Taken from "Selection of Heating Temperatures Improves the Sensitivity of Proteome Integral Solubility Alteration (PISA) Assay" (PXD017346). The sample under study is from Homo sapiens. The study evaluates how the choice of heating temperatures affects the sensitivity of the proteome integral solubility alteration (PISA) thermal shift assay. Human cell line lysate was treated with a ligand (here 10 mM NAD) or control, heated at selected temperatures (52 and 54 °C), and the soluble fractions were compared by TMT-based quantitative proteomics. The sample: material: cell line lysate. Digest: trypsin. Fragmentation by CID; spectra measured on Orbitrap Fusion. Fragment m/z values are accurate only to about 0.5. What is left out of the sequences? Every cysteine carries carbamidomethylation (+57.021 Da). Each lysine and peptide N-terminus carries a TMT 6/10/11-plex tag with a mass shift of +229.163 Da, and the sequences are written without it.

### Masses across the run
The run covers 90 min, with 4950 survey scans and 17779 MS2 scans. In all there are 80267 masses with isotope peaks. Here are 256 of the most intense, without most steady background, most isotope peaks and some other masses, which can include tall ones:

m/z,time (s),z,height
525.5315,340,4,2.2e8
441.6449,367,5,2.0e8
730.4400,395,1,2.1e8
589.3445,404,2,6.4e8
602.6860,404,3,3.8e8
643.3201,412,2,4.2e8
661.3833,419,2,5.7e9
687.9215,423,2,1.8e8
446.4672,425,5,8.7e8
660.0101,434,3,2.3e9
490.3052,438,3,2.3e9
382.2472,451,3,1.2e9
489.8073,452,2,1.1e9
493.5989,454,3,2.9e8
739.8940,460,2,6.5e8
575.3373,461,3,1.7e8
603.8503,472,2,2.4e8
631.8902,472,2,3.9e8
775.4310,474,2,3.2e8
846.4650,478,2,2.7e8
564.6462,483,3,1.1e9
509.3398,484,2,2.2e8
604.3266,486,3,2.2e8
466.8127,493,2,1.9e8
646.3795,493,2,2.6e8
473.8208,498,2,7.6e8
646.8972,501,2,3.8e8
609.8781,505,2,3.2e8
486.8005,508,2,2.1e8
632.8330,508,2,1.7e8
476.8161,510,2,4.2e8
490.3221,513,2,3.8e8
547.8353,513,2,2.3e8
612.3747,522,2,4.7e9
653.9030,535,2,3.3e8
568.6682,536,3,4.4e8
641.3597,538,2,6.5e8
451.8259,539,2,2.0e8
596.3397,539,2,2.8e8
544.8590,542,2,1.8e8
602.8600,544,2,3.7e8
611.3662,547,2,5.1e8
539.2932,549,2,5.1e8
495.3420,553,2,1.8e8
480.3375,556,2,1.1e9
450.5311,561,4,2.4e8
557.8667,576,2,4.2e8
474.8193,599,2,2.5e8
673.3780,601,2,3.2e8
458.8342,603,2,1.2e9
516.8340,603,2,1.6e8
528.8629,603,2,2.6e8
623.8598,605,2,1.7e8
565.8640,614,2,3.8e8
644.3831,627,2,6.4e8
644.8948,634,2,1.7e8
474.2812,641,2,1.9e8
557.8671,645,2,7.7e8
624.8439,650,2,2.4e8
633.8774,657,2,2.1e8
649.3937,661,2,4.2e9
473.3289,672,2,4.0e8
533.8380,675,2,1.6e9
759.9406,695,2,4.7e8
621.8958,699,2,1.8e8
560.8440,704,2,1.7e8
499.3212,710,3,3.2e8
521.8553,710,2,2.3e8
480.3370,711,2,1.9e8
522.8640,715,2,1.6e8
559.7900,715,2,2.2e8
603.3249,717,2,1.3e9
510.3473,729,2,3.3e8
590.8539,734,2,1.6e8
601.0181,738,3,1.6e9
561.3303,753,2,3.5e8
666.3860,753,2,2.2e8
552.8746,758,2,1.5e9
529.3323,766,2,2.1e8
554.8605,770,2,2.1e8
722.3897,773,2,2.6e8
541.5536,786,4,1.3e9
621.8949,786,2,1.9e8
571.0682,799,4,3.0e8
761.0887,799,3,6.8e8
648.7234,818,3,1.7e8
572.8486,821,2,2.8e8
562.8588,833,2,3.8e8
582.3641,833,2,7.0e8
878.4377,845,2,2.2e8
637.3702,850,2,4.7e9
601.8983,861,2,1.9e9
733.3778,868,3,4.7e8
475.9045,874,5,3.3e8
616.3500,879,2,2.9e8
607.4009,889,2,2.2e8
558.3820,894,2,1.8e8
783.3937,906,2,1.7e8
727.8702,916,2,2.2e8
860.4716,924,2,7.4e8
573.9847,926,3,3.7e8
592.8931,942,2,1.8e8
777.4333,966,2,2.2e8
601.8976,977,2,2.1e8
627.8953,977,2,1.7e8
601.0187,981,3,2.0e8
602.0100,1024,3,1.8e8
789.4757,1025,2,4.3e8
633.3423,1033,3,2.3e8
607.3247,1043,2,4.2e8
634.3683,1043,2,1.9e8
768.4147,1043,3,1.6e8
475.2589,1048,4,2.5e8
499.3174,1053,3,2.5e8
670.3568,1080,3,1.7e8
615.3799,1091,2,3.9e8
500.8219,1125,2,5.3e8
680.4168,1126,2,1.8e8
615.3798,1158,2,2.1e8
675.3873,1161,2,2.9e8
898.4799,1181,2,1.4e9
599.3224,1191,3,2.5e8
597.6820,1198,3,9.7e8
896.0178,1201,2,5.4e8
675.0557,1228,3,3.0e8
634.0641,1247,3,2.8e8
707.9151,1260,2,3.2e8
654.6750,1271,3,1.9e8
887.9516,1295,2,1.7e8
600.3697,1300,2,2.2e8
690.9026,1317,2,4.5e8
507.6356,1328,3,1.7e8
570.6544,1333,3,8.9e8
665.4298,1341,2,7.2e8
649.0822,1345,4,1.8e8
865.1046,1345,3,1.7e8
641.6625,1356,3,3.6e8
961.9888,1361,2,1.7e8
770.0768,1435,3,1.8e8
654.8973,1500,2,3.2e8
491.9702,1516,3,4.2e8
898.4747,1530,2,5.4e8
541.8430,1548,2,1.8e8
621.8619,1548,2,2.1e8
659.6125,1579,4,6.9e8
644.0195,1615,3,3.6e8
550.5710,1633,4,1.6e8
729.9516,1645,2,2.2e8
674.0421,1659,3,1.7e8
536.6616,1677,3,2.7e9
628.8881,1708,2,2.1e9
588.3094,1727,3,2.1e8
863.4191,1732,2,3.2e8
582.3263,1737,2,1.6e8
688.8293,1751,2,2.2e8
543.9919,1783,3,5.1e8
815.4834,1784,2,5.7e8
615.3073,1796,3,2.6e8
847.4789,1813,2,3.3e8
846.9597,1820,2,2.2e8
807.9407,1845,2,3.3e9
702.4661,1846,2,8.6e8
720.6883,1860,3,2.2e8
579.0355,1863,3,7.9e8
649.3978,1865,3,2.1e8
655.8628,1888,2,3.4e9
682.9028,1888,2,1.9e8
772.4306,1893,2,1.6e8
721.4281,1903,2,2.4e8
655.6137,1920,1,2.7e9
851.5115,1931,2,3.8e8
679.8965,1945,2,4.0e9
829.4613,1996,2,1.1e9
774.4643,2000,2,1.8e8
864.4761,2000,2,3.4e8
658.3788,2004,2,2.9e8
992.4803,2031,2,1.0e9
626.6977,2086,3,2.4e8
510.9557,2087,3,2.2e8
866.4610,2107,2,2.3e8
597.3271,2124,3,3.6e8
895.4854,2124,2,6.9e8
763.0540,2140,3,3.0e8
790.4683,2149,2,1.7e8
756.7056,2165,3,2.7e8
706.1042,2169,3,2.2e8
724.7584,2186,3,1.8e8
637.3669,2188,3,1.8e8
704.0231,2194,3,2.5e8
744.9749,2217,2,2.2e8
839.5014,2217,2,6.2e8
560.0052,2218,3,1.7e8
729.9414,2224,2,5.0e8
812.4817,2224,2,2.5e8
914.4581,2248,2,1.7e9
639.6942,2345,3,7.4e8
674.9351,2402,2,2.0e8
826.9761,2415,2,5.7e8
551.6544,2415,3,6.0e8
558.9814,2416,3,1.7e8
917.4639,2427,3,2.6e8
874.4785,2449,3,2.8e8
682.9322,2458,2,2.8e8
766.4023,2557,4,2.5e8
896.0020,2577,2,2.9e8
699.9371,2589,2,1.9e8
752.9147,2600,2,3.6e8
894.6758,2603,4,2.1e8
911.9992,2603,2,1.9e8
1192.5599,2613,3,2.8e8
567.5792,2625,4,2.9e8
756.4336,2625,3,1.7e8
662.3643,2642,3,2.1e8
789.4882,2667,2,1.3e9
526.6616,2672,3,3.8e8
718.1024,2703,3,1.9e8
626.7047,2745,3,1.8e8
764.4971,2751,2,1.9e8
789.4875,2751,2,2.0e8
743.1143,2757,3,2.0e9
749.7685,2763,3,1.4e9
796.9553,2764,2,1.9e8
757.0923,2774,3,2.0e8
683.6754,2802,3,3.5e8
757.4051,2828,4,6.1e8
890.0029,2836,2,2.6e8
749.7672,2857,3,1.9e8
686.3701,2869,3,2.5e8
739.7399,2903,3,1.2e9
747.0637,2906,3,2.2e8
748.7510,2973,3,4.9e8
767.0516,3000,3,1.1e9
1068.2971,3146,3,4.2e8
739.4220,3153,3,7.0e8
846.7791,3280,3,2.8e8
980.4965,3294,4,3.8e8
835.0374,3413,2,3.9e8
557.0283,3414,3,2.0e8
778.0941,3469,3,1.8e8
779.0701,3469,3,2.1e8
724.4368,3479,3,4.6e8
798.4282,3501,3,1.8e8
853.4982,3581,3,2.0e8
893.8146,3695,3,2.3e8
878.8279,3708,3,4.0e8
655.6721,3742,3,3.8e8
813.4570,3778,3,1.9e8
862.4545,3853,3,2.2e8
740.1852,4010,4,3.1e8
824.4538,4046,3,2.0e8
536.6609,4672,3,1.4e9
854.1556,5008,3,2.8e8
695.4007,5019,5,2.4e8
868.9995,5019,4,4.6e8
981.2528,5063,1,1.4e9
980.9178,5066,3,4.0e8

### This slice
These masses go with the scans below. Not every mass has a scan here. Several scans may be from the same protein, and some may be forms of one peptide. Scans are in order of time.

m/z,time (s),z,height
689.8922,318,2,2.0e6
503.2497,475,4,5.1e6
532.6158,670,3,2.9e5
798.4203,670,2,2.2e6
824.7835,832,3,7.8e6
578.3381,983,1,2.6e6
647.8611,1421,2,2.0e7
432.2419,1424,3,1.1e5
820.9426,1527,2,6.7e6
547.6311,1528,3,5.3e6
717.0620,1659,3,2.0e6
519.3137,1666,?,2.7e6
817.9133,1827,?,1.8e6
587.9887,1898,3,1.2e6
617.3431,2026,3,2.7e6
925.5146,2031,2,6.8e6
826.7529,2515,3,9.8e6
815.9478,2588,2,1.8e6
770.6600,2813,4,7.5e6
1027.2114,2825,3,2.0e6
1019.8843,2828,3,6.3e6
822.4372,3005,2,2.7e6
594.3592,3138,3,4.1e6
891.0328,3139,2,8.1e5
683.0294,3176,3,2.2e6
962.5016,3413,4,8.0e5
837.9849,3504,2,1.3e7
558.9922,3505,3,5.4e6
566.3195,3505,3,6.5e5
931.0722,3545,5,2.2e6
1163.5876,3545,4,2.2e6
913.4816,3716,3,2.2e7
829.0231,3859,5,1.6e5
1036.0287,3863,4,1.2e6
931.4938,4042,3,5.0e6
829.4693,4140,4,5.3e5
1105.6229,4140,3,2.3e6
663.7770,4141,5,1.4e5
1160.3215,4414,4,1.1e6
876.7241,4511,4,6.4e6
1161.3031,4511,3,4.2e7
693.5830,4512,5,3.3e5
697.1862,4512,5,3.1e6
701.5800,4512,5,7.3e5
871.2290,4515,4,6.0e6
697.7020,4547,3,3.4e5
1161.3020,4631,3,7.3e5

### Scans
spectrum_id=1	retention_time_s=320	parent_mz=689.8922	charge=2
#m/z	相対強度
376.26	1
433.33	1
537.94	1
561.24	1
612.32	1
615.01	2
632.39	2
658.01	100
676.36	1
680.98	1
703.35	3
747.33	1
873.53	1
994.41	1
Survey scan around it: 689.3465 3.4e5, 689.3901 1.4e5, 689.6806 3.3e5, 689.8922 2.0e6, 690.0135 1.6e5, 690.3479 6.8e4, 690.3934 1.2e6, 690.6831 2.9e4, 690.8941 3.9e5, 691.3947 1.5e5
Labelled peaks:
ion	m/z
y1 +K	376.26
y2 +G	433.33
y5 +AAQ	703.35
b4	676.36
b5 +A	747.33
Peptide: M(+15.99)EAVAAQGK, very strong, 99%
From: Phosphoglycerate mutase 1 (PGAM1, P18669) (or a close relative)

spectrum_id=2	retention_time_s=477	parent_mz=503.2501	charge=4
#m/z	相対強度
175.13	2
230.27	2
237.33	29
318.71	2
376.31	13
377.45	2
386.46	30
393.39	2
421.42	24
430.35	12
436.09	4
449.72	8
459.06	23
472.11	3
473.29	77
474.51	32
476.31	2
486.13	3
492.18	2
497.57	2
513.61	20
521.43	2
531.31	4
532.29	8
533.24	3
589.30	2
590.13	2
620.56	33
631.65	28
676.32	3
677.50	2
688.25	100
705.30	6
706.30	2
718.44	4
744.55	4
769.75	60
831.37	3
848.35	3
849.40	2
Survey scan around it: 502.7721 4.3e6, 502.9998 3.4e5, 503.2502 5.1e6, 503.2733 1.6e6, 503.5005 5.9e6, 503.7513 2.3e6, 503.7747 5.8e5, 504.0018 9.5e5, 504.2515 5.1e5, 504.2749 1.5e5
Labelled peaks:
ion	m/z
y1 +K	376.31
y2 +P	473.29
y2++	237.33
y3++ +Y	318.71
y9+++	436.09
b2 +EA	430.35
b3 +C	590.13
b4 +D	705.30
b9++	631.65
b10++ +L	688.25
b11++ +Y	769.75
y1 isotope	377.45
b4 isotope	706.30
Peptide: EACDQHGPDLYPK with a sodium ion in place of a proton (+21.982 Da); the site is not settled, strong, 90%
From: Oxygen-dependent coproporphyrinogen-III oxidase, mitochondrial (CPOX, P36551)

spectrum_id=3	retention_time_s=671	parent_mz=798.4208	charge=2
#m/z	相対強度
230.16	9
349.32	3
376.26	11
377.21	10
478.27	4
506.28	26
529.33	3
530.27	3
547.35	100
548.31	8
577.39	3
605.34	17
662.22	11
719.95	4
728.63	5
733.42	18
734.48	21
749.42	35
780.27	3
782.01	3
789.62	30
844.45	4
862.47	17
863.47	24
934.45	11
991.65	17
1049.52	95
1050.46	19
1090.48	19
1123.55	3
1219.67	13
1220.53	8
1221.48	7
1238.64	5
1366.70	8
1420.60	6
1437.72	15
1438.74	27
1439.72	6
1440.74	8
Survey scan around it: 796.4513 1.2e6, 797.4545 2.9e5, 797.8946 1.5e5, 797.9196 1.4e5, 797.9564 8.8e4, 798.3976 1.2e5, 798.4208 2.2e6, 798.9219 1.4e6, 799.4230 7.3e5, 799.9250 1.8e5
Labelled peaks:
ion	m/z
y1 +K	376.26
y3 +GN	547.35
y4 +D	662.22
y5 +A	733.42
y6 +E	862.47
y7 +E	991.65
y8 +V	1090.48
y9 +E	1219.67
b1 +F	377.21
b2 +E	506.28
b3 +V	605.34
b4 +E	734.48
b5 +E	863.47
b6 +A	934.45
b7 +D	1049.52
b9 +GN	1220.53
y3-H2O	529.33
y3-NH3	530.27
y6-H2O	844.45
a1	349.32
a2	478.27
a3	577.39
p-H2O++	789.62
y3 isotope	548.31
b7 isotope	1050.46
b9 isotope	1221.48
Peptide: FEVEEADGNK, very strong, 99%
From: Oxygen-dependent coproporphyrinogen-III oxidase, mitochondrial (CPOX, P36551)

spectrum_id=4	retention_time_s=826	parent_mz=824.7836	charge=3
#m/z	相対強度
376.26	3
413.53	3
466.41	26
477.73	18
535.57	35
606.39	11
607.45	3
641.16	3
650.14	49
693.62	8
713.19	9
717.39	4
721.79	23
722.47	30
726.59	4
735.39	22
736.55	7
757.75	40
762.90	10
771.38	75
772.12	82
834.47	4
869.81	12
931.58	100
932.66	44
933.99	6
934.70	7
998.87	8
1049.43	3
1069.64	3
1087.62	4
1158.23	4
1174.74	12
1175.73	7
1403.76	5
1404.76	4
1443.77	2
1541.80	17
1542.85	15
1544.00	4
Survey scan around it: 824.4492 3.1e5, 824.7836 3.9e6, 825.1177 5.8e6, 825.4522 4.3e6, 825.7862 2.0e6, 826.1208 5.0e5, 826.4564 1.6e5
Labelled peaks:
ion	m/z
y1 +K	376.26
y3 +ET	606.39
y4 +E	735.39
y5 +V	834.47
y6 +P	931.58
y6++	466.41
y8 +GV	1087.62
y9 +S	1174.74
y11 +ND	1403.76
b5	726.59
b6++ +V	413.53
b7++ +E	477.73
b8++ +D	535.57
b10++ +ND	650.14
b12++ +SG	721.79
b13 +V	1541.80
b13++	771.38
b15++ +PV	869.81
b16++ +E	933.99
b17++ +E	998.87
y4-H2O	717.39
b12-H2O++	713.19
b13-NH3++ or b13-H2O++	762.90
y3 isotope	607.45
y4 isotope	736.55
y6 isotope	932.66
y9 isotope	1175.73
y11 isotope	1404.76
b13 isotope	1542.85
Peptide: RGALVVEDNDSGVPVEETK, very strong, 99%
From: Pseudouridylate synthase 7 homolog (PUS7, Q96PZ0)

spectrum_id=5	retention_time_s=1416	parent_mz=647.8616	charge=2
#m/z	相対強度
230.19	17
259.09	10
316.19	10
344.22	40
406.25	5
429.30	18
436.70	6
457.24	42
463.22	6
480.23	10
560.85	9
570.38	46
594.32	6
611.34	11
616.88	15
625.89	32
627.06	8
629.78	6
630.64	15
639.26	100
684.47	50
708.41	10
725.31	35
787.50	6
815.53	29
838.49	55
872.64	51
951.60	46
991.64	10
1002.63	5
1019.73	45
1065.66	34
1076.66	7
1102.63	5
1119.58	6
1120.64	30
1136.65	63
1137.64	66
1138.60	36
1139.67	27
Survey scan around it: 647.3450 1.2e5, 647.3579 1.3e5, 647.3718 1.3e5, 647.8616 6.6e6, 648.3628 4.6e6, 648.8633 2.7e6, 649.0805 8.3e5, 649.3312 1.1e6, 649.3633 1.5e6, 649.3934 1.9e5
Labelled peaks:
ion	m/z
y4	480.23
y5 +M	611.34
y6 +N	725.31
y7 +I	838.49
y8 +L	951.60
b1 +N	344.22
b2 +L	457.24
b3 +I	570.38
b4 +N	684.47
b5 +M	815.53
b6 +G	872.64
b7 +F	1019.73
b8 +T	1120.64
y2-NH3	259.09
y3-NH3	406.25
y4-NH3	463.22
y5-NH3	594.32
y6-NH3	708.41
b7-NH3	1002.63
b8-H2O	1102.63
a1	316.19
a2	429.30
a5	787.50
a7	991.64
p-H2O++	639.26
Peptide: NLINMGFTR, very strong, 99%
From: Uncharacterized protein FAM241A (FAM241A, Q8N8J7)

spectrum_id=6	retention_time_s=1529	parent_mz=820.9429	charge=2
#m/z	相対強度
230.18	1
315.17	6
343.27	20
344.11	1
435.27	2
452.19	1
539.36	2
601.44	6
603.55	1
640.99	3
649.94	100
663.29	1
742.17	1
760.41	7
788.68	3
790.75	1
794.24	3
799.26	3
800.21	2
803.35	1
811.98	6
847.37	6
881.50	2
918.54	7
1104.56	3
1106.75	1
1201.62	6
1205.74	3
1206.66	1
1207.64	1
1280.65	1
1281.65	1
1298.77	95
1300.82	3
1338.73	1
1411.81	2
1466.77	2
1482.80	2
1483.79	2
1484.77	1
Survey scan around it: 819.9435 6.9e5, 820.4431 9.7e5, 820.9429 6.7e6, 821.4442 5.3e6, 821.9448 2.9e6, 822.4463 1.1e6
Labelled peaks:
ion	m/z
y5	663.29
y6 +P	760.41
y7 +S	847.37
y8 +A	918.54
y9 +W	1104.56
y10 +P	1201.62
y10++	601.44
y11 +P	1298.77
y11++	649.94
b1 +L	343.27
b6	881.50
b10	1338.73
b11 +Q	1466.77
y11-H2O	1280.65
y11-H2O++	640.99
a1	315.17
p-H2O++	811.98
Peptide: LPPWASPQTMQR, very strong, 99%
From: Lysosomal acid phosphatase (ACP2, P11117)

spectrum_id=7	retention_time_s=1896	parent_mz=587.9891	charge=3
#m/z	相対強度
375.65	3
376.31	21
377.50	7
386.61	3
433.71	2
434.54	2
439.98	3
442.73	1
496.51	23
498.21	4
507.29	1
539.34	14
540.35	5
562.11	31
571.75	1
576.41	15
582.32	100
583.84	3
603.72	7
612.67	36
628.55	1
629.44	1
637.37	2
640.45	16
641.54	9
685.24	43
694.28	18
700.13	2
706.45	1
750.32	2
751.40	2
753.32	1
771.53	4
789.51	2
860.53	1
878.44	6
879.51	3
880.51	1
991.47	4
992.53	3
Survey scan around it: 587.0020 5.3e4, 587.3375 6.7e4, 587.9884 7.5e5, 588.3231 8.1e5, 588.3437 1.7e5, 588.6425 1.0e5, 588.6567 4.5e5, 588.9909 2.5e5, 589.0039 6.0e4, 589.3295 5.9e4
Labelled peaks:
ion	m/z
y1 +K	376.31
y2 +Y	539.34
y3 +T	640.45
y4 +M	771.53
b3 +DYE	637.37
b5 +LQ	878.44
b5++	439.98
b6 +L	991.47
b6++	496.51
b7++ +M	562.11
b8++ +T	612.67
b9++ +Y	694.28
b9-H2O++	685.24
p-H2O+++	582.32
y1 isotope	377.50
y2 isotope	540.35
y3 isotope	641.54
b5 isotope	879.51
b6 isotope	992.53
Peptide: DYELQLMTYK, very strong, 99%
From: Microtubule-actin cross-linking factor 1, isoforms 1/2/3/4/5 (MACF1, Q9UPN3)

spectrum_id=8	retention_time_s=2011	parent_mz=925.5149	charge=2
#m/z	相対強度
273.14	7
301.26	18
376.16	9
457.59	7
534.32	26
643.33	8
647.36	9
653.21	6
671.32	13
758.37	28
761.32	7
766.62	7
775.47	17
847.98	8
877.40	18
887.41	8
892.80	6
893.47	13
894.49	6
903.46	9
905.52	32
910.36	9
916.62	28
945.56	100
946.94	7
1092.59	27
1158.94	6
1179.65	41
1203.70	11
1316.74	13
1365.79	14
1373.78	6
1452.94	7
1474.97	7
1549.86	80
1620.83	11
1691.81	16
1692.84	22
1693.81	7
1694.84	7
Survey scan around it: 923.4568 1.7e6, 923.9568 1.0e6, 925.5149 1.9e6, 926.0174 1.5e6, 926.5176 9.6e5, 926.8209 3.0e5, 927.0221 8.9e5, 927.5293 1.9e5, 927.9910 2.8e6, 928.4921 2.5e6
Labelled peaks:
ion	m/z
y1 +K	376.16
y3 +GT	534.32
y4 +L	647.36
y5 +N	761.32
y7 +PS	945.56
y8 +F	1092.59
y9 +S	1179.65
y10 +W	1365.79
y11 +S	1452.94
y12 +P	1549.86
y12++	775.47
b1 +A	301.26
b4 +PSW	671.32
b5 +S	758.37
b6 +F	905.52
b9 +PSN	1203.70
b10 +L	1316.74
b11 +G	1373.78
y12-H2O++	766.62
b4-H2O	653.21
b6-H2O	887.41
a1	273.14
a4	643.33
a6	877.40
p-H2O++	916.62
Peptide: APSWSFPSNLGTK, very strong, 99%
From: Diphthine methyltransferase (DPH7, Q9BTV6)

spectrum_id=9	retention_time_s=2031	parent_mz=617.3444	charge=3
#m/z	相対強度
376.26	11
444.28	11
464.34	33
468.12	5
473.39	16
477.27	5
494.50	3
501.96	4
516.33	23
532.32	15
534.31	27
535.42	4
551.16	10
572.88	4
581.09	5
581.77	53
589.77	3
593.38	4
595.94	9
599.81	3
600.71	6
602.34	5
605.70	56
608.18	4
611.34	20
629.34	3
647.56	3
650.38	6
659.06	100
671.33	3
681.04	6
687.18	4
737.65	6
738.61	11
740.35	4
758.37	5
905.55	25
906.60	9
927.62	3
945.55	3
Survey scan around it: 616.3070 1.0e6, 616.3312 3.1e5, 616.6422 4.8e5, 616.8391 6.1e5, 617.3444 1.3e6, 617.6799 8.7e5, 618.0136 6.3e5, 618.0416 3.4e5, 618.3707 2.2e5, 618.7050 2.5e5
The same neutral mass as scan 8, at another charge and at about the same time. Recurring here: scan 8's b4, b5, b6, y1, y3 and y7.
Labelled peaks:
ion	m/z
y1 +K	376.26
y2 +T	477.27
y3 +G	534.31
y7	945.55
y7++	473.39
b4	671.33
b5 +S	758.37
b6 +F	905.55
b9++ +PSN	602.34
b10++ +L	659.06
y3-H2O	516.33
y4-H2O	629.34
y7-H2O++	464.34
b5-H2O	740.35
b6-H2O++	444.28
y9-H2O++ or y9-NH3++	581.77
p-H2O+++	611.34
y3 isotope	535.42
b6 isotope	906.60
Peptide: APSWSFPSNLGTK, very strong, 99%
From: Diphthine methyltransferase (DPH7, Q9BTV6)

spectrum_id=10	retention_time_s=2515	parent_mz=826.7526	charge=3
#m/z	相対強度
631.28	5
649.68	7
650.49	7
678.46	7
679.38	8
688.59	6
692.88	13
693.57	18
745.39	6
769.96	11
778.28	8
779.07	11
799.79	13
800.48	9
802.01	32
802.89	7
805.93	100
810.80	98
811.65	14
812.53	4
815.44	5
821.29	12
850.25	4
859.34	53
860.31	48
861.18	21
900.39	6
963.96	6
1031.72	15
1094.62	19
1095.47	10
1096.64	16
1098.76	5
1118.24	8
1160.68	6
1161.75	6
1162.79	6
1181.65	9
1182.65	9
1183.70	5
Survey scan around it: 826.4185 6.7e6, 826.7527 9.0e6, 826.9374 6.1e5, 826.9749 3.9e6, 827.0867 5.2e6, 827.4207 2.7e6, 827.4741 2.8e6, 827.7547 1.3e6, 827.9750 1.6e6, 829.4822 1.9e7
Labelled peaks:
ion	m/z
y5	678.46
y9	1094.62
y10 +S	1181.65
y12++ +GH	688.59
y14++ +PF	810.80
b4	631.28
b6 +ID	859.34
b9 +PFG	1160.68
b11++ +HS	692.88
y12-H2O++	679.38
y9 isotope	1095.47
Peptide: SGWAIDPFGHSPTM(+15.99)AYLLNR, strong, 90%
From: Alpha-mannosidase 2 (MAN2A1, Q16706)

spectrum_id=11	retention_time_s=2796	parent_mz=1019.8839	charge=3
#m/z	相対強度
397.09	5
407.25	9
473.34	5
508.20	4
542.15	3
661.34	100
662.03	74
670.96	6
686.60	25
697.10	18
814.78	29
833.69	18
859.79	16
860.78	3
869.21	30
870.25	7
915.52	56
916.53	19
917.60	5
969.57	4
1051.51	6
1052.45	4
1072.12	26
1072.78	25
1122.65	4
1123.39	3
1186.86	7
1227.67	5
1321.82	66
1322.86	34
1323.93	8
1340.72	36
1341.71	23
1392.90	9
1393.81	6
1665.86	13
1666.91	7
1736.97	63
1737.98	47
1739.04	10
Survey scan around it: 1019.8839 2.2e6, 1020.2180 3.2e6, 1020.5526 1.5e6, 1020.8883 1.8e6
Labelled peaks:
ion	m/z
y2 +PK	473.34
y6	915.52
y10	1321.82
y10++	661.34
y11 +A	1392.90
y11++	697.10
y14++ +PDI	859.79
y20++	1186.86
b5	686.60
b8 +PGE	969.57
b10 +EE	1227.67
b11 +L	1340.72
b11++	670.96
b14 +PDI	1665.86
b14++	833.69
b15 +A	1736.97
b15++	869.21
b19++	1072.12
b20++ +T	1122.65
y6 isotope	916.53
y10 isotope	1322.86
y11 isotope	1393.81
b14 isotope	1666.91
b15 isotope	1737.98
Peptide: GTGLQPGEEELPDIAPPLVTPDEPK, strong, 90%
From: Ubiquitin carboxyl-terminal hydrolase 5 (USP5, P45974)

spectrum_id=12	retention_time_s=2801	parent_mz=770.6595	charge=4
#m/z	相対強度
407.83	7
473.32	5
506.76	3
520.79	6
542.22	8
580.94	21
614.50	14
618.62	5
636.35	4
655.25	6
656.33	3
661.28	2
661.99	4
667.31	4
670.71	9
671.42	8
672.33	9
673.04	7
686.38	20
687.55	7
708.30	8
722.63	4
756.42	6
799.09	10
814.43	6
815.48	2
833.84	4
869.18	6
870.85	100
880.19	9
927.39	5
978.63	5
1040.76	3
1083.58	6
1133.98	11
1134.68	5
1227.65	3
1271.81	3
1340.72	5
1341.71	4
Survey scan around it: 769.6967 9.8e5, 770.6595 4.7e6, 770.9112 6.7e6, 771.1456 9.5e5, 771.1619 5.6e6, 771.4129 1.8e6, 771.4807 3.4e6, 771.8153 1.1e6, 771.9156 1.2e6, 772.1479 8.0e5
Labelled peaks:
ion	m/z
y2 +PK	473.32
y5 +PDE	814.43
y5++	407.83
b5	686.38
b10	1227.65
b10++	614.50
b11 +L	1340.72
b11++	670.71
b15++	880.19
b20++	1133.98
y14++ or b15-H2O++	870.85
b5 isotope	687.55
y5 isotope	815.48
b11 isotope	1341.71
Peptide: GTGLQPGEEELPDIAPPLVTPDEPK with a sodium ion in place of a proton (+21.982 Da) (unlocalised), weak, 40%; or something unlisted, weak, 60%
From: Ubiquitin carboxyl-terminal hydrolase 5 (USP5, P45974), if the peptide is right

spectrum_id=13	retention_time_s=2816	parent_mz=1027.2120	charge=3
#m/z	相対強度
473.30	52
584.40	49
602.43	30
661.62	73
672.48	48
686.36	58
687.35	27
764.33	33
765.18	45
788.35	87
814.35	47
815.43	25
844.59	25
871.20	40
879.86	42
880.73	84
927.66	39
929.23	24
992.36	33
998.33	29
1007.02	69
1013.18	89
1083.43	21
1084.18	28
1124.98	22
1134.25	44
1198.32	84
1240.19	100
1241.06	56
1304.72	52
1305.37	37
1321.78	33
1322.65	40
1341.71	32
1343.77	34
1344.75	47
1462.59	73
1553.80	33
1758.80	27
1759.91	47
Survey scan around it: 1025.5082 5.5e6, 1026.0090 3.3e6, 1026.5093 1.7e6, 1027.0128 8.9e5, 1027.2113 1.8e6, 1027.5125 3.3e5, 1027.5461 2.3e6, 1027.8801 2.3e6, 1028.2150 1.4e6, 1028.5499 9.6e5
Labelled peaks:
ion	m/z
y2 +PK	473.30
y3 +E	602.43
y5 +PD	814.35
y10	1321.78
y10++	661.62
b5	686.36
b13++	788.35
b14++ +I	844.59
b15 +A	1758.80
b15++	879.86
b19++	1083.43
b11-H2O	1322.65
b24-H2O++	1343.77
b20-H2O++ or b20-NH3++	1124.98
b5 isotope	687.35
y5 isotope	815.43
Peptide: GTGLQPGEEELPDIAPPLVTPDEPK, carrying a sodium ion in place of a proton (+21.982 Da) at an undetermined site, weak, 40%; or something unlisted, weak, 60%
From: Ubiquitin carboxyl-terminal hydrolase 5 (USP5, P45974), if the peptide is right

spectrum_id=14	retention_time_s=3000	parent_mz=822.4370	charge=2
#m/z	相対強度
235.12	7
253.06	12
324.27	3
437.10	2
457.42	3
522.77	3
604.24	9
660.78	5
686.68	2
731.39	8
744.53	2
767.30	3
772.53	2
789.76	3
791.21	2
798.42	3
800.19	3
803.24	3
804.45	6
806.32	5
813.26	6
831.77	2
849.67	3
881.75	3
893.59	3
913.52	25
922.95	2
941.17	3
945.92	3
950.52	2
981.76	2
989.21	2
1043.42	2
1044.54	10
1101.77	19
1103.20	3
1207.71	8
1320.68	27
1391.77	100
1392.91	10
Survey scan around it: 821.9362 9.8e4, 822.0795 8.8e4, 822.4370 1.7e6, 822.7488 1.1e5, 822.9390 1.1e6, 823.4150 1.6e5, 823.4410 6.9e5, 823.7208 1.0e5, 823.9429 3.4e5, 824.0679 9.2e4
Labelled peaks:
ion	m/z
y2 +PH	253.06
y3 +A	324.27
y4 +L	437.10
y6 +MY	731.39
b5	798.42
b6 +D	913.52
b7 +M	1044.54
b8 +Y	1207.71
b9 +L	1320.68
b10 +A	1391.77
y2-H2O	235.12
b10 isotope	1392.91
Peptide: DNLLLDMYLAPH, very strong, 99%
From: COP9 signalosome complex subunit 1 (GPS1, Q13098)

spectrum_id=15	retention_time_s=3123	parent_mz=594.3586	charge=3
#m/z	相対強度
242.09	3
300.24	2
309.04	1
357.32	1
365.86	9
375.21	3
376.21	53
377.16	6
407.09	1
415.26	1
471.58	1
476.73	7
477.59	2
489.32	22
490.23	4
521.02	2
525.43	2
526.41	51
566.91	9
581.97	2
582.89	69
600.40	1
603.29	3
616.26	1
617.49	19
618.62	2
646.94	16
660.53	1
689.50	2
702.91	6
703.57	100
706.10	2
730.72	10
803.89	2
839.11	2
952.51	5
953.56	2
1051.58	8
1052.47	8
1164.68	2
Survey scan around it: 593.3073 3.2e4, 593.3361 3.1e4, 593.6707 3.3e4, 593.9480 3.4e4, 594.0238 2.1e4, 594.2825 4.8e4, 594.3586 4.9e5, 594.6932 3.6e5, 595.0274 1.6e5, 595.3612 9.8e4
Labelled peaks:
ion	m/z
y1 +K	376.21
y2 +I	489.32
y3 +Q	617.49
y4 +I	730.72
y4++	365.86
b6	952.51
b6++	476.73
b7 +V	1051.58
b7++	526.41
b8 +I	1164.68
b8++	582.89
b9++ +Q	646.94
b10++ +I	703.57
y1 isotope	377.16
y2 isotope	490.23
y3 isotope	618.62
b6 isotope	953.56
Peptide: SFPDYLVIQIK, very strong, 98%
From: Ubiquitin carboxyl-terminal hydrolase 5 (USP5, P45974)

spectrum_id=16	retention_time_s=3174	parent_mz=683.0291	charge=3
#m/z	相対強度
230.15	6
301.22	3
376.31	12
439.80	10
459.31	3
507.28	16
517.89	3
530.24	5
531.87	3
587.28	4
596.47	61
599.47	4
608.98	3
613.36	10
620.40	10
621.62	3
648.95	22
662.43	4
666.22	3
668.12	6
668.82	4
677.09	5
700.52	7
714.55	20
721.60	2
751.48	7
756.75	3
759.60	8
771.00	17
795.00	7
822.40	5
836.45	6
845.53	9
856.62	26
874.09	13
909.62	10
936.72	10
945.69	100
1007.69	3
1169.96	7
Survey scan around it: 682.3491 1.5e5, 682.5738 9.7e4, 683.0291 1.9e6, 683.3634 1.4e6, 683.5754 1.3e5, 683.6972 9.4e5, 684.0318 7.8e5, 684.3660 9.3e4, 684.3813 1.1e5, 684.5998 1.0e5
Labelled peaks: nothing assigned
Peptide: unidentified

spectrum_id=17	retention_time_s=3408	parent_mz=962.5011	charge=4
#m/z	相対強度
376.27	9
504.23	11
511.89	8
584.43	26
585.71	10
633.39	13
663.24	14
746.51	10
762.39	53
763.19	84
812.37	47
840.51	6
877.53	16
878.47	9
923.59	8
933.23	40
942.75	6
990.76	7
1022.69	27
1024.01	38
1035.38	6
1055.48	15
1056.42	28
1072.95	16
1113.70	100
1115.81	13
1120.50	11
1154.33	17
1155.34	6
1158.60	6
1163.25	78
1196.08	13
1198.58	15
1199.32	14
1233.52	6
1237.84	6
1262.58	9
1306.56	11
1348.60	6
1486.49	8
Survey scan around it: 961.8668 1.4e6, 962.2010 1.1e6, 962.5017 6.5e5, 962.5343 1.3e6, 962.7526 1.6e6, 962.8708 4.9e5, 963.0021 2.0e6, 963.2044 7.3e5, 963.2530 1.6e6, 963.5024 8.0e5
Labelled peaks:
ion	m/z
y1 +K	376.27
y2 +Q	504.23
y3 +E	633.39
y4 +L	746.51
y5 +M	877.53
y6 +I	990.76
y14++	942.75
y16++ +PE	1055.48
b4	584.43
b7 +PEL	923.59
b8 +V	1022.69
b8++	511.89
b10 +SQ	1237.84
b13++ +SQA	762.39
b19++	1120.50
y5 isotope	878.47
Peptide: ALGIPELVSQSQAVDPEQFSSQDSNIMLEQK, very strong, 99%
From: Nuclear receptor coactivator 2 (NCOA2, Q15596)

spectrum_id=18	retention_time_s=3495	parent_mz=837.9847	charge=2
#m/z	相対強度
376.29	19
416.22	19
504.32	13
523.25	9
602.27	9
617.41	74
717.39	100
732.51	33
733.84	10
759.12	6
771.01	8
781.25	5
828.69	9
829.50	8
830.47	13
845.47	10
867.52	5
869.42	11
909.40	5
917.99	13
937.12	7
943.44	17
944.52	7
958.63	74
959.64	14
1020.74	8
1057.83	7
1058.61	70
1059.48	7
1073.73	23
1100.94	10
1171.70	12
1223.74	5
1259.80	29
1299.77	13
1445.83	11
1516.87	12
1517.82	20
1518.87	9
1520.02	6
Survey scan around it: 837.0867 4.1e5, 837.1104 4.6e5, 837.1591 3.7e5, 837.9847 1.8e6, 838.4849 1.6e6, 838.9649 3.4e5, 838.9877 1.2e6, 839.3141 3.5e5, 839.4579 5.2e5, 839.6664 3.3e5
Labelled peaks:
ion	m/z
y1 +K	376.29
y2 +Q	504.32
y3 +I	617.41
y4 +D	732.51
y5 +I	845.47
y6 +I	958.63
y7 +D	1073.73
y8 +W	1259.80
b1 +W	416.22
b2 +W	602.27
b3 +D	717.39
b4 +I	830.47
b5 +I	943.44
b6 +D	1058.61
b7 +I	1171.70
b8 +Q	1299.77
b5 isotope	944.52
y6 isotope	959.64
b6 isotope	1059.48
Peptide: WWDIIDIQK, very strong, 99%
From: Alpha-mannosidase 2 (MAN2A1, Q16706)

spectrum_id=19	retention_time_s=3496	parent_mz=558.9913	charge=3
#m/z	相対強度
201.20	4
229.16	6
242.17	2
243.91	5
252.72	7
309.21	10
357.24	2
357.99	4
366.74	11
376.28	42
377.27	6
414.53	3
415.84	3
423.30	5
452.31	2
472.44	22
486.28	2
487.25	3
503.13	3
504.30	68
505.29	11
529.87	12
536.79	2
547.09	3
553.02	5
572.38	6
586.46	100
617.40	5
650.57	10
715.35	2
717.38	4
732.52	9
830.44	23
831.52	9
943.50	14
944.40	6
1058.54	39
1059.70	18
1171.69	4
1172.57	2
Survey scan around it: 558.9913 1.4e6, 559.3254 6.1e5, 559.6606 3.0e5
Same neutral mass as scan 18, at another charge and at about the same time. Shared peaks include scan 18's b4, b5, b6, b7, y1, y2, y3 and y4.
Labelled peaks:
ion	m/z
y1 +K	376.28
y2 +Q	504.30
y2++	252.72
y3 +I	617.40
y3++	309.21
y4 +D	732.52
y4++	366.74
y5++ +I	423.30
b3 +WWD	717.38
b4 +I	830.44
b4++	415.84
b5 +I	943.50
b5++	472.44
b6 +D	1058.54
b6++	529.87
b7 +I	1171.69
b7++	586.46
b8++ +Q	650.57
y2-H2O	486.28
y2-NH3	487.25
p-H2O+++	553.02
y1 isotope	377.27
y2 isotope	505.29
b4 isotope	831.52
b5 isotope	944.40
b6 isotope	1059.70
b7 isotope	1172.57
Peptide: WWDIIDIQK, very strong, 99%
From: Alpha-mannosidase 2 (MAN2A1, Q16706)

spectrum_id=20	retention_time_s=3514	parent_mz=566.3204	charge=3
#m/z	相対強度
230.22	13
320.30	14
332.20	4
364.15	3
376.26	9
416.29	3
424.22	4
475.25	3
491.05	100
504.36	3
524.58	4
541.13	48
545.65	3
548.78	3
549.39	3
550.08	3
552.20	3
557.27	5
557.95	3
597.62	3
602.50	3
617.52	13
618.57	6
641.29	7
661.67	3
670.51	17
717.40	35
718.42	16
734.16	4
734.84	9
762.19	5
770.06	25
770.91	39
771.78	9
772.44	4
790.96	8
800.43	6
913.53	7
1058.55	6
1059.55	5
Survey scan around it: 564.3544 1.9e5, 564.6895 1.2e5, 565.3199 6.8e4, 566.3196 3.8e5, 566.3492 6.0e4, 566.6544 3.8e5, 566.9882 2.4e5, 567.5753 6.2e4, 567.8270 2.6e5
Compared with scan 18, the neutral mass is about 21.98 Da heavier. The peaks in common include scan 18's b1, b2, b3, y1, y2 and y3.
Labelled peaks:
ion	m/z
y1 +K	376.26
y2 +Q	504.36
y3 +I	617.52
y6++ +IID(+21.98)	491.05
y8++ +WD	641.29
b1 +W	416.29
b2 +W	602.50
b3 +D	717.40
b6++ +IID(+21.98)	541.13
b7++ +I	597.62
b8++ +Q	661.67
y3 isotope	618.57
b3 isotope	718.42
Peptide: WWDIIDIQK with a sodium ion in place of a proton (+21.982 Da) (unlocalised), strong, 90%
From: Alpha-mannosidase 2 (MAN2A1, Q16706)

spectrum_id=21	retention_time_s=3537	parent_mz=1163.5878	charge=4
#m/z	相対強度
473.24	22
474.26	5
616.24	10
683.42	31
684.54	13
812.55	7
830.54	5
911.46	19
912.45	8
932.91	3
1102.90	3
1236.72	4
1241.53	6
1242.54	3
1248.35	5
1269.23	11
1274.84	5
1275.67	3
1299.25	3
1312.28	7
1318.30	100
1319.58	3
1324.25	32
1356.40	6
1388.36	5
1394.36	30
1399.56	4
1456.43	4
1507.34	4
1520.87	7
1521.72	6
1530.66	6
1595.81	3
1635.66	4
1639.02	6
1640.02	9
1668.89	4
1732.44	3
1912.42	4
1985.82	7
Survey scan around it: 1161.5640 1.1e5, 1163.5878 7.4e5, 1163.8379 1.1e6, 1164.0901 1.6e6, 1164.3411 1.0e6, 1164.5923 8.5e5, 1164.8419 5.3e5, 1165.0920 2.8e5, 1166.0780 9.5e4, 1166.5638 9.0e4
Labelled peaks:
ion	m/z
y2 +PK	473.24
y4 +PI	683.42
y5 +F	830.54
y9	1318.30
y20++	1399.56
y22++ +DT	1507.34
b4	616.24
b7 +PVV	911.46
b10 +PDL	1236.72
y2 isotope	474.26
y4 isotope	684.54
b7 isotope	912.45
Peptide: DTVAPVVPDLSSDIDTSNFDDLEEDKGEEETFPIPK, strong, 90%
From: Rho-associated protein kinase 1 (ROCK1, Q13464)

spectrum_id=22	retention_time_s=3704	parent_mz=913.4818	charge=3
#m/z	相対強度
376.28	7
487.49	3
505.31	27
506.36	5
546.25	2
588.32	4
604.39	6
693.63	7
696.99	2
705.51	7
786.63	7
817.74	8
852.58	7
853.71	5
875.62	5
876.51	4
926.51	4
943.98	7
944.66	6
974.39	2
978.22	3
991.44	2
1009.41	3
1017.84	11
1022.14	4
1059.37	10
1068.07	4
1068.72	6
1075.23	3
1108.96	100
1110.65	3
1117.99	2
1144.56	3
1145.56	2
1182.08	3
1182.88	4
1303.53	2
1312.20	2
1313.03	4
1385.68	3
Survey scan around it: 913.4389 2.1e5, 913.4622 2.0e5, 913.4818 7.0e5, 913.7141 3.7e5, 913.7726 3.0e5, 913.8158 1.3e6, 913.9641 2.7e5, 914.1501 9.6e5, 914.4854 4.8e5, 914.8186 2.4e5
Labelled peaks:
ion	m/z
y1 +K	376.28
y2 +E	505.31
y3 +V	604.39
y4 +T	705.51
y5 +F	852.58
b4	546.25
b8	974.39
b10 +GI	1144.56
b12 +QI	1385.68
b13++ +W	786.63
b16++ +SEV	943.98
b17++ +F	1017.84
b18++ +T	1068.07
b20++ +VE	1182.08
b18-H2O++	1059.37
b19-H2O++	1108.96
y2 isotope	506.36
y5 isotope	853.71
Peptide: GGSDPETTGIQIWSEVFTVEK, strong, 90%
From: Atlastin-3 (ATL3, Q6DD88)

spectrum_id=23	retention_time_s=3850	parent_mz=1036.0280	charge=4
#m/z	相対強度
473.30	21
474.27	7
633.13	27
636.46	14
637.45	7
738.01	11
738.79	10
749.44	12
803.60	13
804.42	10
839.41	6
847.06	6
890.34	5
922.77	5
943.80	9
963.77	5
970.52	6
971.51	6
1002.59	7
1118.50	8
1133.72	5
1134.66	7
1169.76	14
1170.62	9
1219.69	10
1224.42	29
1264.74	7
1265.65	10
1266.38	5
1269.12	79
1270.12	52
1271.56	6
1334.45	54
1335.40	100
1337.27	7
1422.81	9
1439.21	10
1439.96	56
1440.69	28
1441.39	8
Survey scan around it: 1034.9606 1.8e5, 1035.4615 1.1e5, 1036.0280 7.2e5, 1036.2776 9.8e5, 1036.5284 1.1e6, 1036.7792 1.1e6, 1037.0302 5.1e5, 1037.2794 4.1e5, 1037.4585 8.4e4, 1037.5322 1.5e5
Labelled peaks:
ion	m/z
y2 +PK	473.30
y3 +Y	636.46
y4 +I	749.44
y6 +DV	963.77
y9 +PGF	1264.74
y9++	633.13
y11++ +PL	738.01
y12++ +M	803.60
b19++	1169.76
b22++ +VVM	1334.45
b24++ +PL	1439.21
y2 isotope	474.27
y3 isotope	637.45
Peptide: GATATYIEEDDVNNYSIHDVVMPLPGFDVIYPK, strong, 90%
From: Pseudouridylate synthase 7 homolog (PUS7, Q96PZ0)

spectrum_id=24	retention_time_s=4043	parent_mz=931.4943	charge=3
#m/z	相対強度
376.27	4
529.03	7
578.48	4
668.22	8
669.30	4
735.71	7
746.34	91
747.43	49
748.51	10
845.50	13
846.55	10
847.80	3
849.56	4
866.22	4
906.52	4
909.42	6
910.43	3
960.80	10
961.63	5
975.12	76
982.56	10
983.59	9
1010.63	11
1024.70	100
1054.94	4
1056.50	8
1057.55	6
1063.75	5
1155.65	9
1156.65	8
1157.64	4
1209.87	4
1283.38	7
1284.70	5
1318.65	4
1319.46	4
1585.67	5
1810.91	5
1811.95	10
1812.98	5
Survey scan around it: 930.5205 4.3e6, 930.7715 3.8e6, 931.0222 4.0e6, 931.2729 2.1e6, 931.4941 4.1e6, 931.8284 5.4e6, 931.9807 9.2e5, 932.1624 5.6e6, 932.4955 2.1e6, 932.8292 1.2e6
Labelled peaks:
ion	m/z
y1 +K	376.27
y4 +PCL	746.34
y5 +V	845.50
y6 +H	982.56
b3 +CYD	668.22
b5 +QL	909.42
b6 +F	1056.50
b7 +V	1155.65
b11++	849.56
b12 +L	1810.91
b3 isotope	669.30
y4 isotope	747.43
b5 isotope	910.43
b6 isotope	1057.55
b7 isotope	1156.65
Peptide: CYDQLFVQWDLLHVPCLK, very strong, 99%
From: Mannose-P-dolichol utilization defect 1 protein (MPDU1, O75352)

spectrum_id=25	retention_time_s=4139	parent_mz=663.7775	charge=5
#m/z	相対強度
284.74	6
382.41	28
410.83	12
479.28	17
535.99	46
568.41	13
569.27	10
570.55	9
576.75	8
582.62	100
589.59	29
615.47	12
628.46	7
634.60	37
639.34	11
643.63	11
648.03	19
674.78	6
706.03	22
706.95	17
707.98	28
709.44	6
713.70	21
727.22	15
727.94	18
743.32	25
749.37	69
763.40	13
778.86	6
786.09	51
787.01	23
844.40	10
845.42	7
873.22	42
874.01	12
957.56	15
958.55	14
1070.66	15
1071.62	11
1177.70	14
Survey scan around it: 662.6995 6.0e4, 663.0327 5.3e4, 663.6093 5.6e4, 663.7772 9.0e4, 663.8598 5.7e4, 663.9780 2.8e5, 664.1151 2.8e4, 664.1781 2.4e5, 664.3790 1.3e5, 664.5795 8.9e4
Labelled peaks:
ion	m/z
y7	763.40
y8++ +G	410.83
y11 +PLF	1177.70
y11++	589.59
y14++ +PLK	873.22
y14+++	582.62
y15+++ +V	615.47
y16+++ +G	634.60
y19+++ +QES	749.37
b5	844.40
b6 +L	957.56
b7 +I	1070.66
b7++	535.99
b12++	786.09
y16-H2O+++	628.46
y7++ or b2-H2O	382.41
b5 isotope	845.42
b7 isotope	1071.62
Peptide: IGEWELIQESGVPLKPLFGPGYTGIR, strong, 90%
From: Ubiquitin carboxyl-terminal hydrolase 5 (USP5, P45974)

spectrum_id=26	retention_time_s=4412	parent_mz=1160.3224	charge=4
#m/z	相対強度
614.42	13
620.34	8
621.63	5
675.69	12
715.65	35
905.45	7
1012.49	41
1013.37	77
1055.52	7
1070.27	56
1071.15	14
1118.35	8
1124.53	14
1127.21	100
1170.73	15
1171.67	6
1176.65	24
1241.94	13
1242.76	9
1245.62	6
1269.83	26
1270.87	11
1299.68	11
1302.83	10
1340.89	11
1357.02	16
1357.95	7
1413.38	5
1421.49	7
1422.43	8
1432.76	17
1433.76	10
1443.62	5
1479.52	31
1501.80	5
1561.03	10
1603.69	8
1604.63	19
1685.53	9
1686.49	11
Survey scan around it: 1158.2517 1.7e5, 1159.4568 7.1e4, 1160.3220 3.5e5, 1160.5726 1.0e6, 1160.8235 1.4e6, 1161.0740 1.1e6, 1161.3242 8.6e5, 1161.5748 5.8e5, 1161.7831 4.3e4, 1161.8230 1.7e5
Labelled peaks:
ion	m/z
y3 +MLK	620.34
y6 +GID	905.45
y16++	1012.49
y23++	1421.49
y26++ +SYD	1603.69
y27++ +Y	1685.53
b4	614.42
b5 +T	715.65
b9	1055.52
b10 +D	1170.73
b11 +V	1269.83
b12 +Y	1432.76
b32+++	1245.62
b13-H2O	1501.80
y20++ or b21-H2O++	1241.94
y22++ or b23++	1357.02
b11 isotope	1270.87
b12 isotope	1433.76
Peptide: LGTITPDGADVYSYDEDDMVLDPSLAEHLSHFGIDMLK, strong, 90%
From: Ubiquitin carboxyl-terminal hydrolase 5 (USP5, P45974)

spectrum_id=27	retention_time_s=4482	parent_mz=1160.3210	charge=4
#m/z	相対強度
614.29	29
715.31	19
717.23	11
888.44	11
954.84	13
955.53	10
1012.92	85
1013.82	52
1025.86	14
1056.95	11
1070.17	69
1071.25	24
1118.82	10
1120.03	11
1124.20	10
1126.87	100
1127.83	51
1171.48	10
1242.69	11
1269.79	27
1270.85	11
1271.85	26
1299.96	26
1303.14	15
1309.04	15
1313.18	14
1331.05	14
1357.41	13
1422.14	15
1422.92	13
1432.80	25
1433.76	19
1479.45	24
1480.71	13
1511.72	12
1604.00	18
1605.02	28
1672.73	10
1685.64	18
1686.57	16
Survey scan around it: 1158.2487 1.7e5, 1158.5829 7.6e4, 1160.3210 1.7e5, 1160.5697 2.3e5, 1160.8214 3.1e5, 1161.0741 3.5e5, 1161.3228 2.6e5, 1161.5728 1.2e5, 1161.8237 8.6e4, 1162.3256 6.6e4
Same precursor as scan 26. Shared peaks include that scan's b4, b5, b11, b12, y16++, y26++ and y27++.
Labelled peaks:
ion	m/z
y16++	1012.92
y18++ +LD	1126.87
y26++	1604.00
y27++ +Y	1685.64
y27+++	1124.20
b4	614.29
b5 +T	715.31
b11	1269.79
b12 +Y	1432.80
y6-NH3	888.44
b29-H2O++	1672.73
b11 isotope	1270.85
b12 isotope	1433.76
Peptide: LGTITPDGADVYSYDEDDMVLDPSLAEHLSHFGIDMLK, weak, 60%; or something unlisted, weak, 40%
From: Ubiquitin carboxyl-terminal hydrolase 5 (USP5, P45974), if the peptide is right

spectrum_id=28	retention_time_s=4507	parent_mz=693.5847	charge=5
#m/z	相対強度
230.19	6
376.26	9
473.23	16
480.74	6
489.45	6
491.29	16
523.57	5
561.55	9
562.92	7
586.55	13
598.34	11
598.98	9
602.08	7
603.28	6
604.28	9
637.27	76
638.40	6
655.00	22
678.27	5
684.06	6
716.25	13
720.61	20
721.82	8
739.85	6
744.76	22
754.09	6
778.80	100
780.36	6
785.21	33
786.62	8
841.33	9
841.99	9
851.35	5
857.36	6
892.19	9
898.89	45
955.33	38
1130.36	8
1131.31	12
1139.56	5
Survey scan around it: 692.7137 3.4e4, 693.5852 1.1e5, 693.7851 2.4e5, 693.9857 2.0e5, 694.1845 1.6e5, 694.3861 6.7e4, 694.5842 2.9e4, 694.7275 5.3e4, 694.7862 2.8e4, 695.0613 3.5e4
Labelled peaks: nothing assigned
Peptide: unassigned

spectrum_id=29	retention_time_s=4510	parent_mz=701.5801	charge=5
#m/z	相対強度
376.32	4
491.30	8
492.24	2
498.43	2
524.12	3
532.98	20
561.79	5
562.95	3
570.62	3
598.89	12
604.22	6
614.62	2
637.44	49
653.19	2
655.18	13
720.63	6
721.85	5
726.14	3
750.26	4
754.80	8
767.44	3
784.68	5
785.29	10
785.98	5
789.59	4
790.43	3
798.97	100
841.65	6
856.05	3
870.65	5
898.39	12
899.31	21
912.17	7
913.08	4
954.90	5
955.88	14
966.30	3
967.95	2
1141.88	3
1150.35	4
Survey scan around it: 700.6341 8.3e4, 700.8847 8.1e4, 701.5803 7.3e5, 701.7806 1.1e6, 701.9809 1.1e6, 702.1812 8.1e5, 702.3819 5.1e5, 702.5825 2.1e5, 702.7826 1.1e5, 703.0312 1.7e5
Labelled peaks:
ion	m/z
y1 +K	376.32
y2 +D	491.30
y14++	912.17
b7++	498.43
b10++ +EAI	655.18
b12++ +ME	785.29
b13++ +L	841.65
b14++ +N	898.39
b15++ +L	954.90
y2 isotope	492.24
Peptide: HLEGLSEEAIMELNLPTGIPIVYELDK + a sodium ion in place of a proton (+21.982 Da) (site open), strong, 90%
From: Phosphoglycerate mutase 1 (PGAM1, P18669)

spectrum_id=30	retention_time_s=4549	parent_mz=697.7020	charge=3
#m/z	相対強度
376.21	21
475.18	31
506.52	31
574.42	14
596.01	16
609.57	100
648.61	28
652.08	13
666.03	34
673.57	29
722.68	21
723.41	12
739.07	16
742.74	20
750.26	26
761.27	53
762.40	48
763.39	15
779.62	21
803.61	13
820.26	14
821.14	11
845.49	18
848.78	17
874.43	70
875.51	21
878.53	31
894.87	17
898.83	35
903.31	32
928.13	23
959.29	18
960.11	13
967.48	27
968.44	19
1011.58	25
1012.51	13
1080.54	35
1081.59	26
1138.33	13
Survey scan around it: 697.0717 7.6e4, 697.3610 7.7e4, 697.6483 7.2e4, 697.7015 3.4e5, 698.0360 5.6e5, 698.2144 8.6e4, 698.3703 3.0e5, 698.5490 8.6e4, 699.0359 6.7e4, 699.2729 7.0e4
Labelled peaks:
ion	m/z
y6	761.27
y8 +HL	1011.58
y8++	506.52
b5	820.26
b6 +F	967.48
b7 +L	1080.54
b8++ +H	609.57
b9++ +L	666.03
b10++ +I	722.68
b11++ +N	779.62
b13++ +MV	894.87
b14++ +E	959.29
y7 or y14++	874.43
b6 isotope	968.44
y8 isotope	1012.51
b7 isotope	1081.59
Peptide: DAQEFFLHLINMVER, very strong, 99%
From: Ubiquitin carboxyl-terminal hydrolase 5 (USP5, P45974)

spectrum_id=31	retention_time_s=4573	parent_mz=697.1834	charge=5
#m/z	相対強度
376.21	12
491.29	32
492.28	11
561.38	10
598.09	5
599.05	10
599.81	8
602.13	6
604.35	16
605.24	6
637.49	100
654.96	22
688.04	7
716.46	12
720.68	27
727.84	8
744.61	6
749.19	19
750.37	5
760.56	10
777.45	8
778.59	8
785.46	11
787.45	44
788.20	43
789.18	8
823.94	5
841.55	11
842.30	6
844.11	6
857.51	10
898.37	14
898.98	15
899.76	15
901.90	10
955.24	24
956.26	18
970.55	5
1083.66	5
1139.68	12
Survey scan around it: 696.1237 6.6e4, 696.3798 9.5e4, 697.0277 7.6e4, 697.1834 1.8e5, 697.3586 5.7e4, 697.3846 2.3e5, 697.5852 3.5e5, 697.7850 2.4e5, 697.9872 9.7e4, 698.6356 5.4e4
Against scan 29, the neutral mass is about 21.98 Da lighter. Shared peaks include scan 29's b10++, b13++, b14++, b15++, y1 and y2.
Labelled peaks:
ion	m/z
y1 +K	376.21
y2 +D	491.29
y3 +L	604.35
y12++	787.45
y13++ +L	844.11
b10++	654.96
b11++ +M	720.68
b13++ +EL	841.55
b14++ +N	898.37
b15++ +L	955.24
y4-NH3	716.46
y2 isotope	492.28
y3 isotope	605.24
Peptide: HLEGLSEEAIMELNLPTGIPIVYELDK, strong, 90%
From: Phosphoglycerate mutase 1 (PGAM1, P18669)

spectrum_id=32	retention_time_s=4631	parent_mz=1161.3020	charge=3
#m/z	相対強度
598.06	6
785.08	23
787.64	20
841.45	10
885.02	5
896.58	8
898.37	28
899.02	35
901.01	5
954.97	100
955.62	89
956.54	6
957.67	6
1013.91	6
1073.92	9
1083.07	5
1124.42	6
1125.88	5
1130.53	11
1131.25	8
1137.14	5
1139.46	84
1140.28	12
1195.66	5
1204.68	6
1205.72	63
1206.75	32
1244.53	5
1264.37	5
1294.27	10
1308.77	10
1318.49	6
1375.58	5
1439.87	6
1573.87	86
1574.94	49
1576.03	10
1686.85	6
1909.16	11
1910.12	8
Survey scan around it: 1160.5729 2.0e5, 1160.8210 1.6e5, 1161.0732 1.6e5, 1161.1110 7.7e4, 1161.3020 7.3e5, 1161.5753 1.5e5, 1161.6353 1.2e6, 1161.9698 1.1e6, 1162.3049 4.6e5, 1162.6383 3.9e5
Same neutral mass as scan 31, in a different charge state. Recurring here: that scan's b13++, b14++, b15++ and y12++.
Labelled peaks:
ion	m/z
y5	896.58
y8 +PIV	1205.72
y12	1573.87
y12++	787.64
y13 +L	1686.85
y14++ +N	901.01
b8	1124.42
b9 +A	1195.66
b12++ +IME	785.08
b13++ +L	841.45
b14++ +N	898.37
b15 +L	1909.16
b15++	954.97
b19++	1139.46
b23++	1375.58
b18-H2O++	1073.92
b19-H2O++ or b19-NH3++	1130.53
b10 or y21++	1308.77
y8 isotope	1206.75
y12 isotope	1574.94
b15 isotope	1910.12
Peptide: HLEGLSEEAIMELNLPTGIPIVYELDK, very strong, 99%
From: Phosphoglycerate mutase 1 (PGAM1, P18669)

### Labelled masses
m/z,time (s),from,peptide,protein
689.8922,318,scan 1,M(+15.99)EAVAAQGK,PGAM1 (or a close relative)
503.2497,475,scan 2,EACDQHGPDLYPK with a sodium ion in place of a proton (+21.982 Da) (unlocalised),CPOX
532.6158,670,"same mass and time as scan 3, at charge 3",FEVEEADGNK,CPOX
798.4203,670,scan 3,FEVEEADGNK,CPOX
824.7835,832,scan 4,RGALVVEDNDSGVPVEETK,PUS7
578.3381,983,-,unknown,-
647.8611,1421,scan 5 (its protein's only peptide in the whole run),NLINMGFTR,FAM241A (rests on one peptide)
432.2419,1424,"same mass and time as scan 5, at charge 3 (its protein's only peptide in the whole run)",NLINMGFTR,FAM241A (rests on one peptide)
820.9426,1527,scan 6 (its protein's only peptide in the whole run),LPPWASPQTMQR,ACP2 (rests on one peptide)
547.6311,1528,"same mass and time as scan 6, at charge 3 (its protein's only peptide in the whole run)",LPPWASPQTMQR,ACP2 (rests on one peptide)
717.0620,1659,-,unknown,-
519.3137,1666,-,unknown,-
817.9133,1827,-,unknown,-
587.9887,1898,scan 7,DYELQLMTYK,MACF1
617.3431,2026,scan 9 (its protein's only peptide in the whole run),APSWSFPSNLGTK,DPH7 (rests on one peptide)
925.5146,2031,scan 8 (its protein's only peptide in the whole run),APSWSFPSNLGTK,DPH7 (rests on one peptide)
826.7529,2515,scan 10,SGWAIDPFGHSPTM(+15.99)AYLLNR,MAN2A1
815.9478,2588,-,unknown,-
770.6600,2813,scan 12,GTGLQPGEEELPDIAPPLVTPDEPK with a sodium ion in place of a proton (+21.982 Da); the site is not settled (only a guess),"USP5, if the peptide is right"
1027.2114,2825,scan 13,"GTGLQPGEEELPDIAPPLVTPDEPK plus a sodium ion in place of a proton (+21.982 Da), site not determined (only a guess)","USP5, if the peptide is right"
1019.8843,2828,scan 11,GTGLQPGEEELPDIAPPLVTPDEPK,USP5
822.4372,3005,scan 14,DNLLLDMYLAPH,GPS1
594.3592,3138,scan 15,SFPDYLVIQIK,USP5
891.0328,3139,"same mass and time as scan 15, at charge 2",SFPDYLVIQIK,USP5
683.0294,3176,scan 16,unknown,-
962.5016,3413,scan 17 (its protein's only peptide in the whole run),ALGIPELVSQSQAVDPEQFSSQDSNIMLEQK,NCOA2 (rests on one peptide)
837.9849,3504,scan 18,WWDIIDIQK,MAN2A1
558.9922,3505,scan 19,WWDIIDIQK,MAN2A1
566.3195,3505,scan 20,"WWDIIDIQK plus a sodium ion in place of a proton (+21.982 Da), site not determined",MAN2A1
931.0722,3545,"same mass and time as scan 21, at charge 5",DTVAPVVPDLSSDIDTSNFDDLEEDKGEEETFPIPK,ROCK1
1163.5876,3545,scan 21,DTVAPVVPDLSSDIDTSNFDDLEEDKGEEETFPIPK,ROCK1
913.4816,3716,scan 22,GGSDPETTGIQIWSEVFTVEK,ATL3
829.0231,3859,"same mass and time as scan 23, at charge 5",GATATYIEEDDVNNYSIHDVVMPLPGFDVIYPK,PUS7
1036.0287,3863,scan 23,GATATYIEEDDVNNYSIHDVVMPLPGFDVIYPK,PUS7
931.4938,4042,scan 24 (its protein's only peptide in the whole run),CYDQLFVQWDLLHVPCLK,MPDU1 (rests on one peptide)
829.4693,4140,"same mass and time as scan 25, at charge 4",IGEWELIQESGVPLKPLFGPGYTGIR,USP5
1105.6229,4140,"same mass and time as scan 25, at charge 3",IGEWELIQESGVPLKPLFGPGYTGIR,USP5
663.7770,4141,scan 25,IGEWELIQESGVPLKPLFGPGYTGIR,USP5
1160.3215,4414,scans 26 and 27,LGTITPDGADVYSYDEDDMVLDPSLAEHLSHFGIDMLK,USP5
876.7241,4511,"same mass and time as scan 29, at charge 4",HLEGLSEEAIMELNLPTGIPIVYELDK with a sodium ion in place of a proton (+21.982 Da) (unlocalised),PGAM1
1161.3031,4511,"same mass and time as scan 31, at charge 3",HLEGLSEEAIMELNLPTGIPIVYELDK,PGAM1
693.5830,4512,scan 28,unknown,-
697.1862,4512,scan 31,HLEGLSEEAIMELNLPTGIPIVYELDK,PGAM1
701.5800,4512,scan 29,"HLEGLSEEAIMELNLPTGIPIVYELDK plus a sodium ion in place of a proton (+21.982 Da), site not determined",PGAM1
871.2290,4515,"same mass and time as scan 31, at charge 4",HLEGLSEEAIMELNLPTGIPIVYELDK,PGAM1
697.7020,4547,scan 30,DAQEFFLHLINMVER,USP5
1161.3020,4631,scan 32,HLEGLSEEAIMELNLPTGIPIVYELDK,PGAM1

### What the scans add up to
- Scans 1, 29, 31 and 32: 2 peptides of Phosphoglycerate mutase 1 (PGAM1, P18669). These scans cover residues 196-222 and 243-251 of its 254 residues. 1 of the peptides could also come from a close relative.
- Scans 2 and 3: 2 peptides of Oxygen-dependent coproporphyrinogen-III oxidase, mitochondrial (CPOX, P36551). These scans cover residues 264-273 and 302-314 of its 454 residues.
- Scans 4 and 23: 2 peptides of Pseudouridylate synthase 7 homolog (PUS7, Q96PZ0). These scans cover residues 13-31 and 508-540 of its 661 residues.
- Scans 10, 18, 19 and 20: 2 peptides of Alpha-mannosidase 2 (MAN2A1, Q16706). These scans cover residues 222-230 and 284-303 of its 1144 residues.
- Scans 11, 15, 25, 26 and 30: 5 peptides of Ubiquitin carboxyl-terminal hydrolase 5 (USP5, P45974). These scans cover residues 248-285, 304-329, 435-449, 564-574 and 604-628 of its 858 residues. Scans 12, 13 and 27 may belong here too.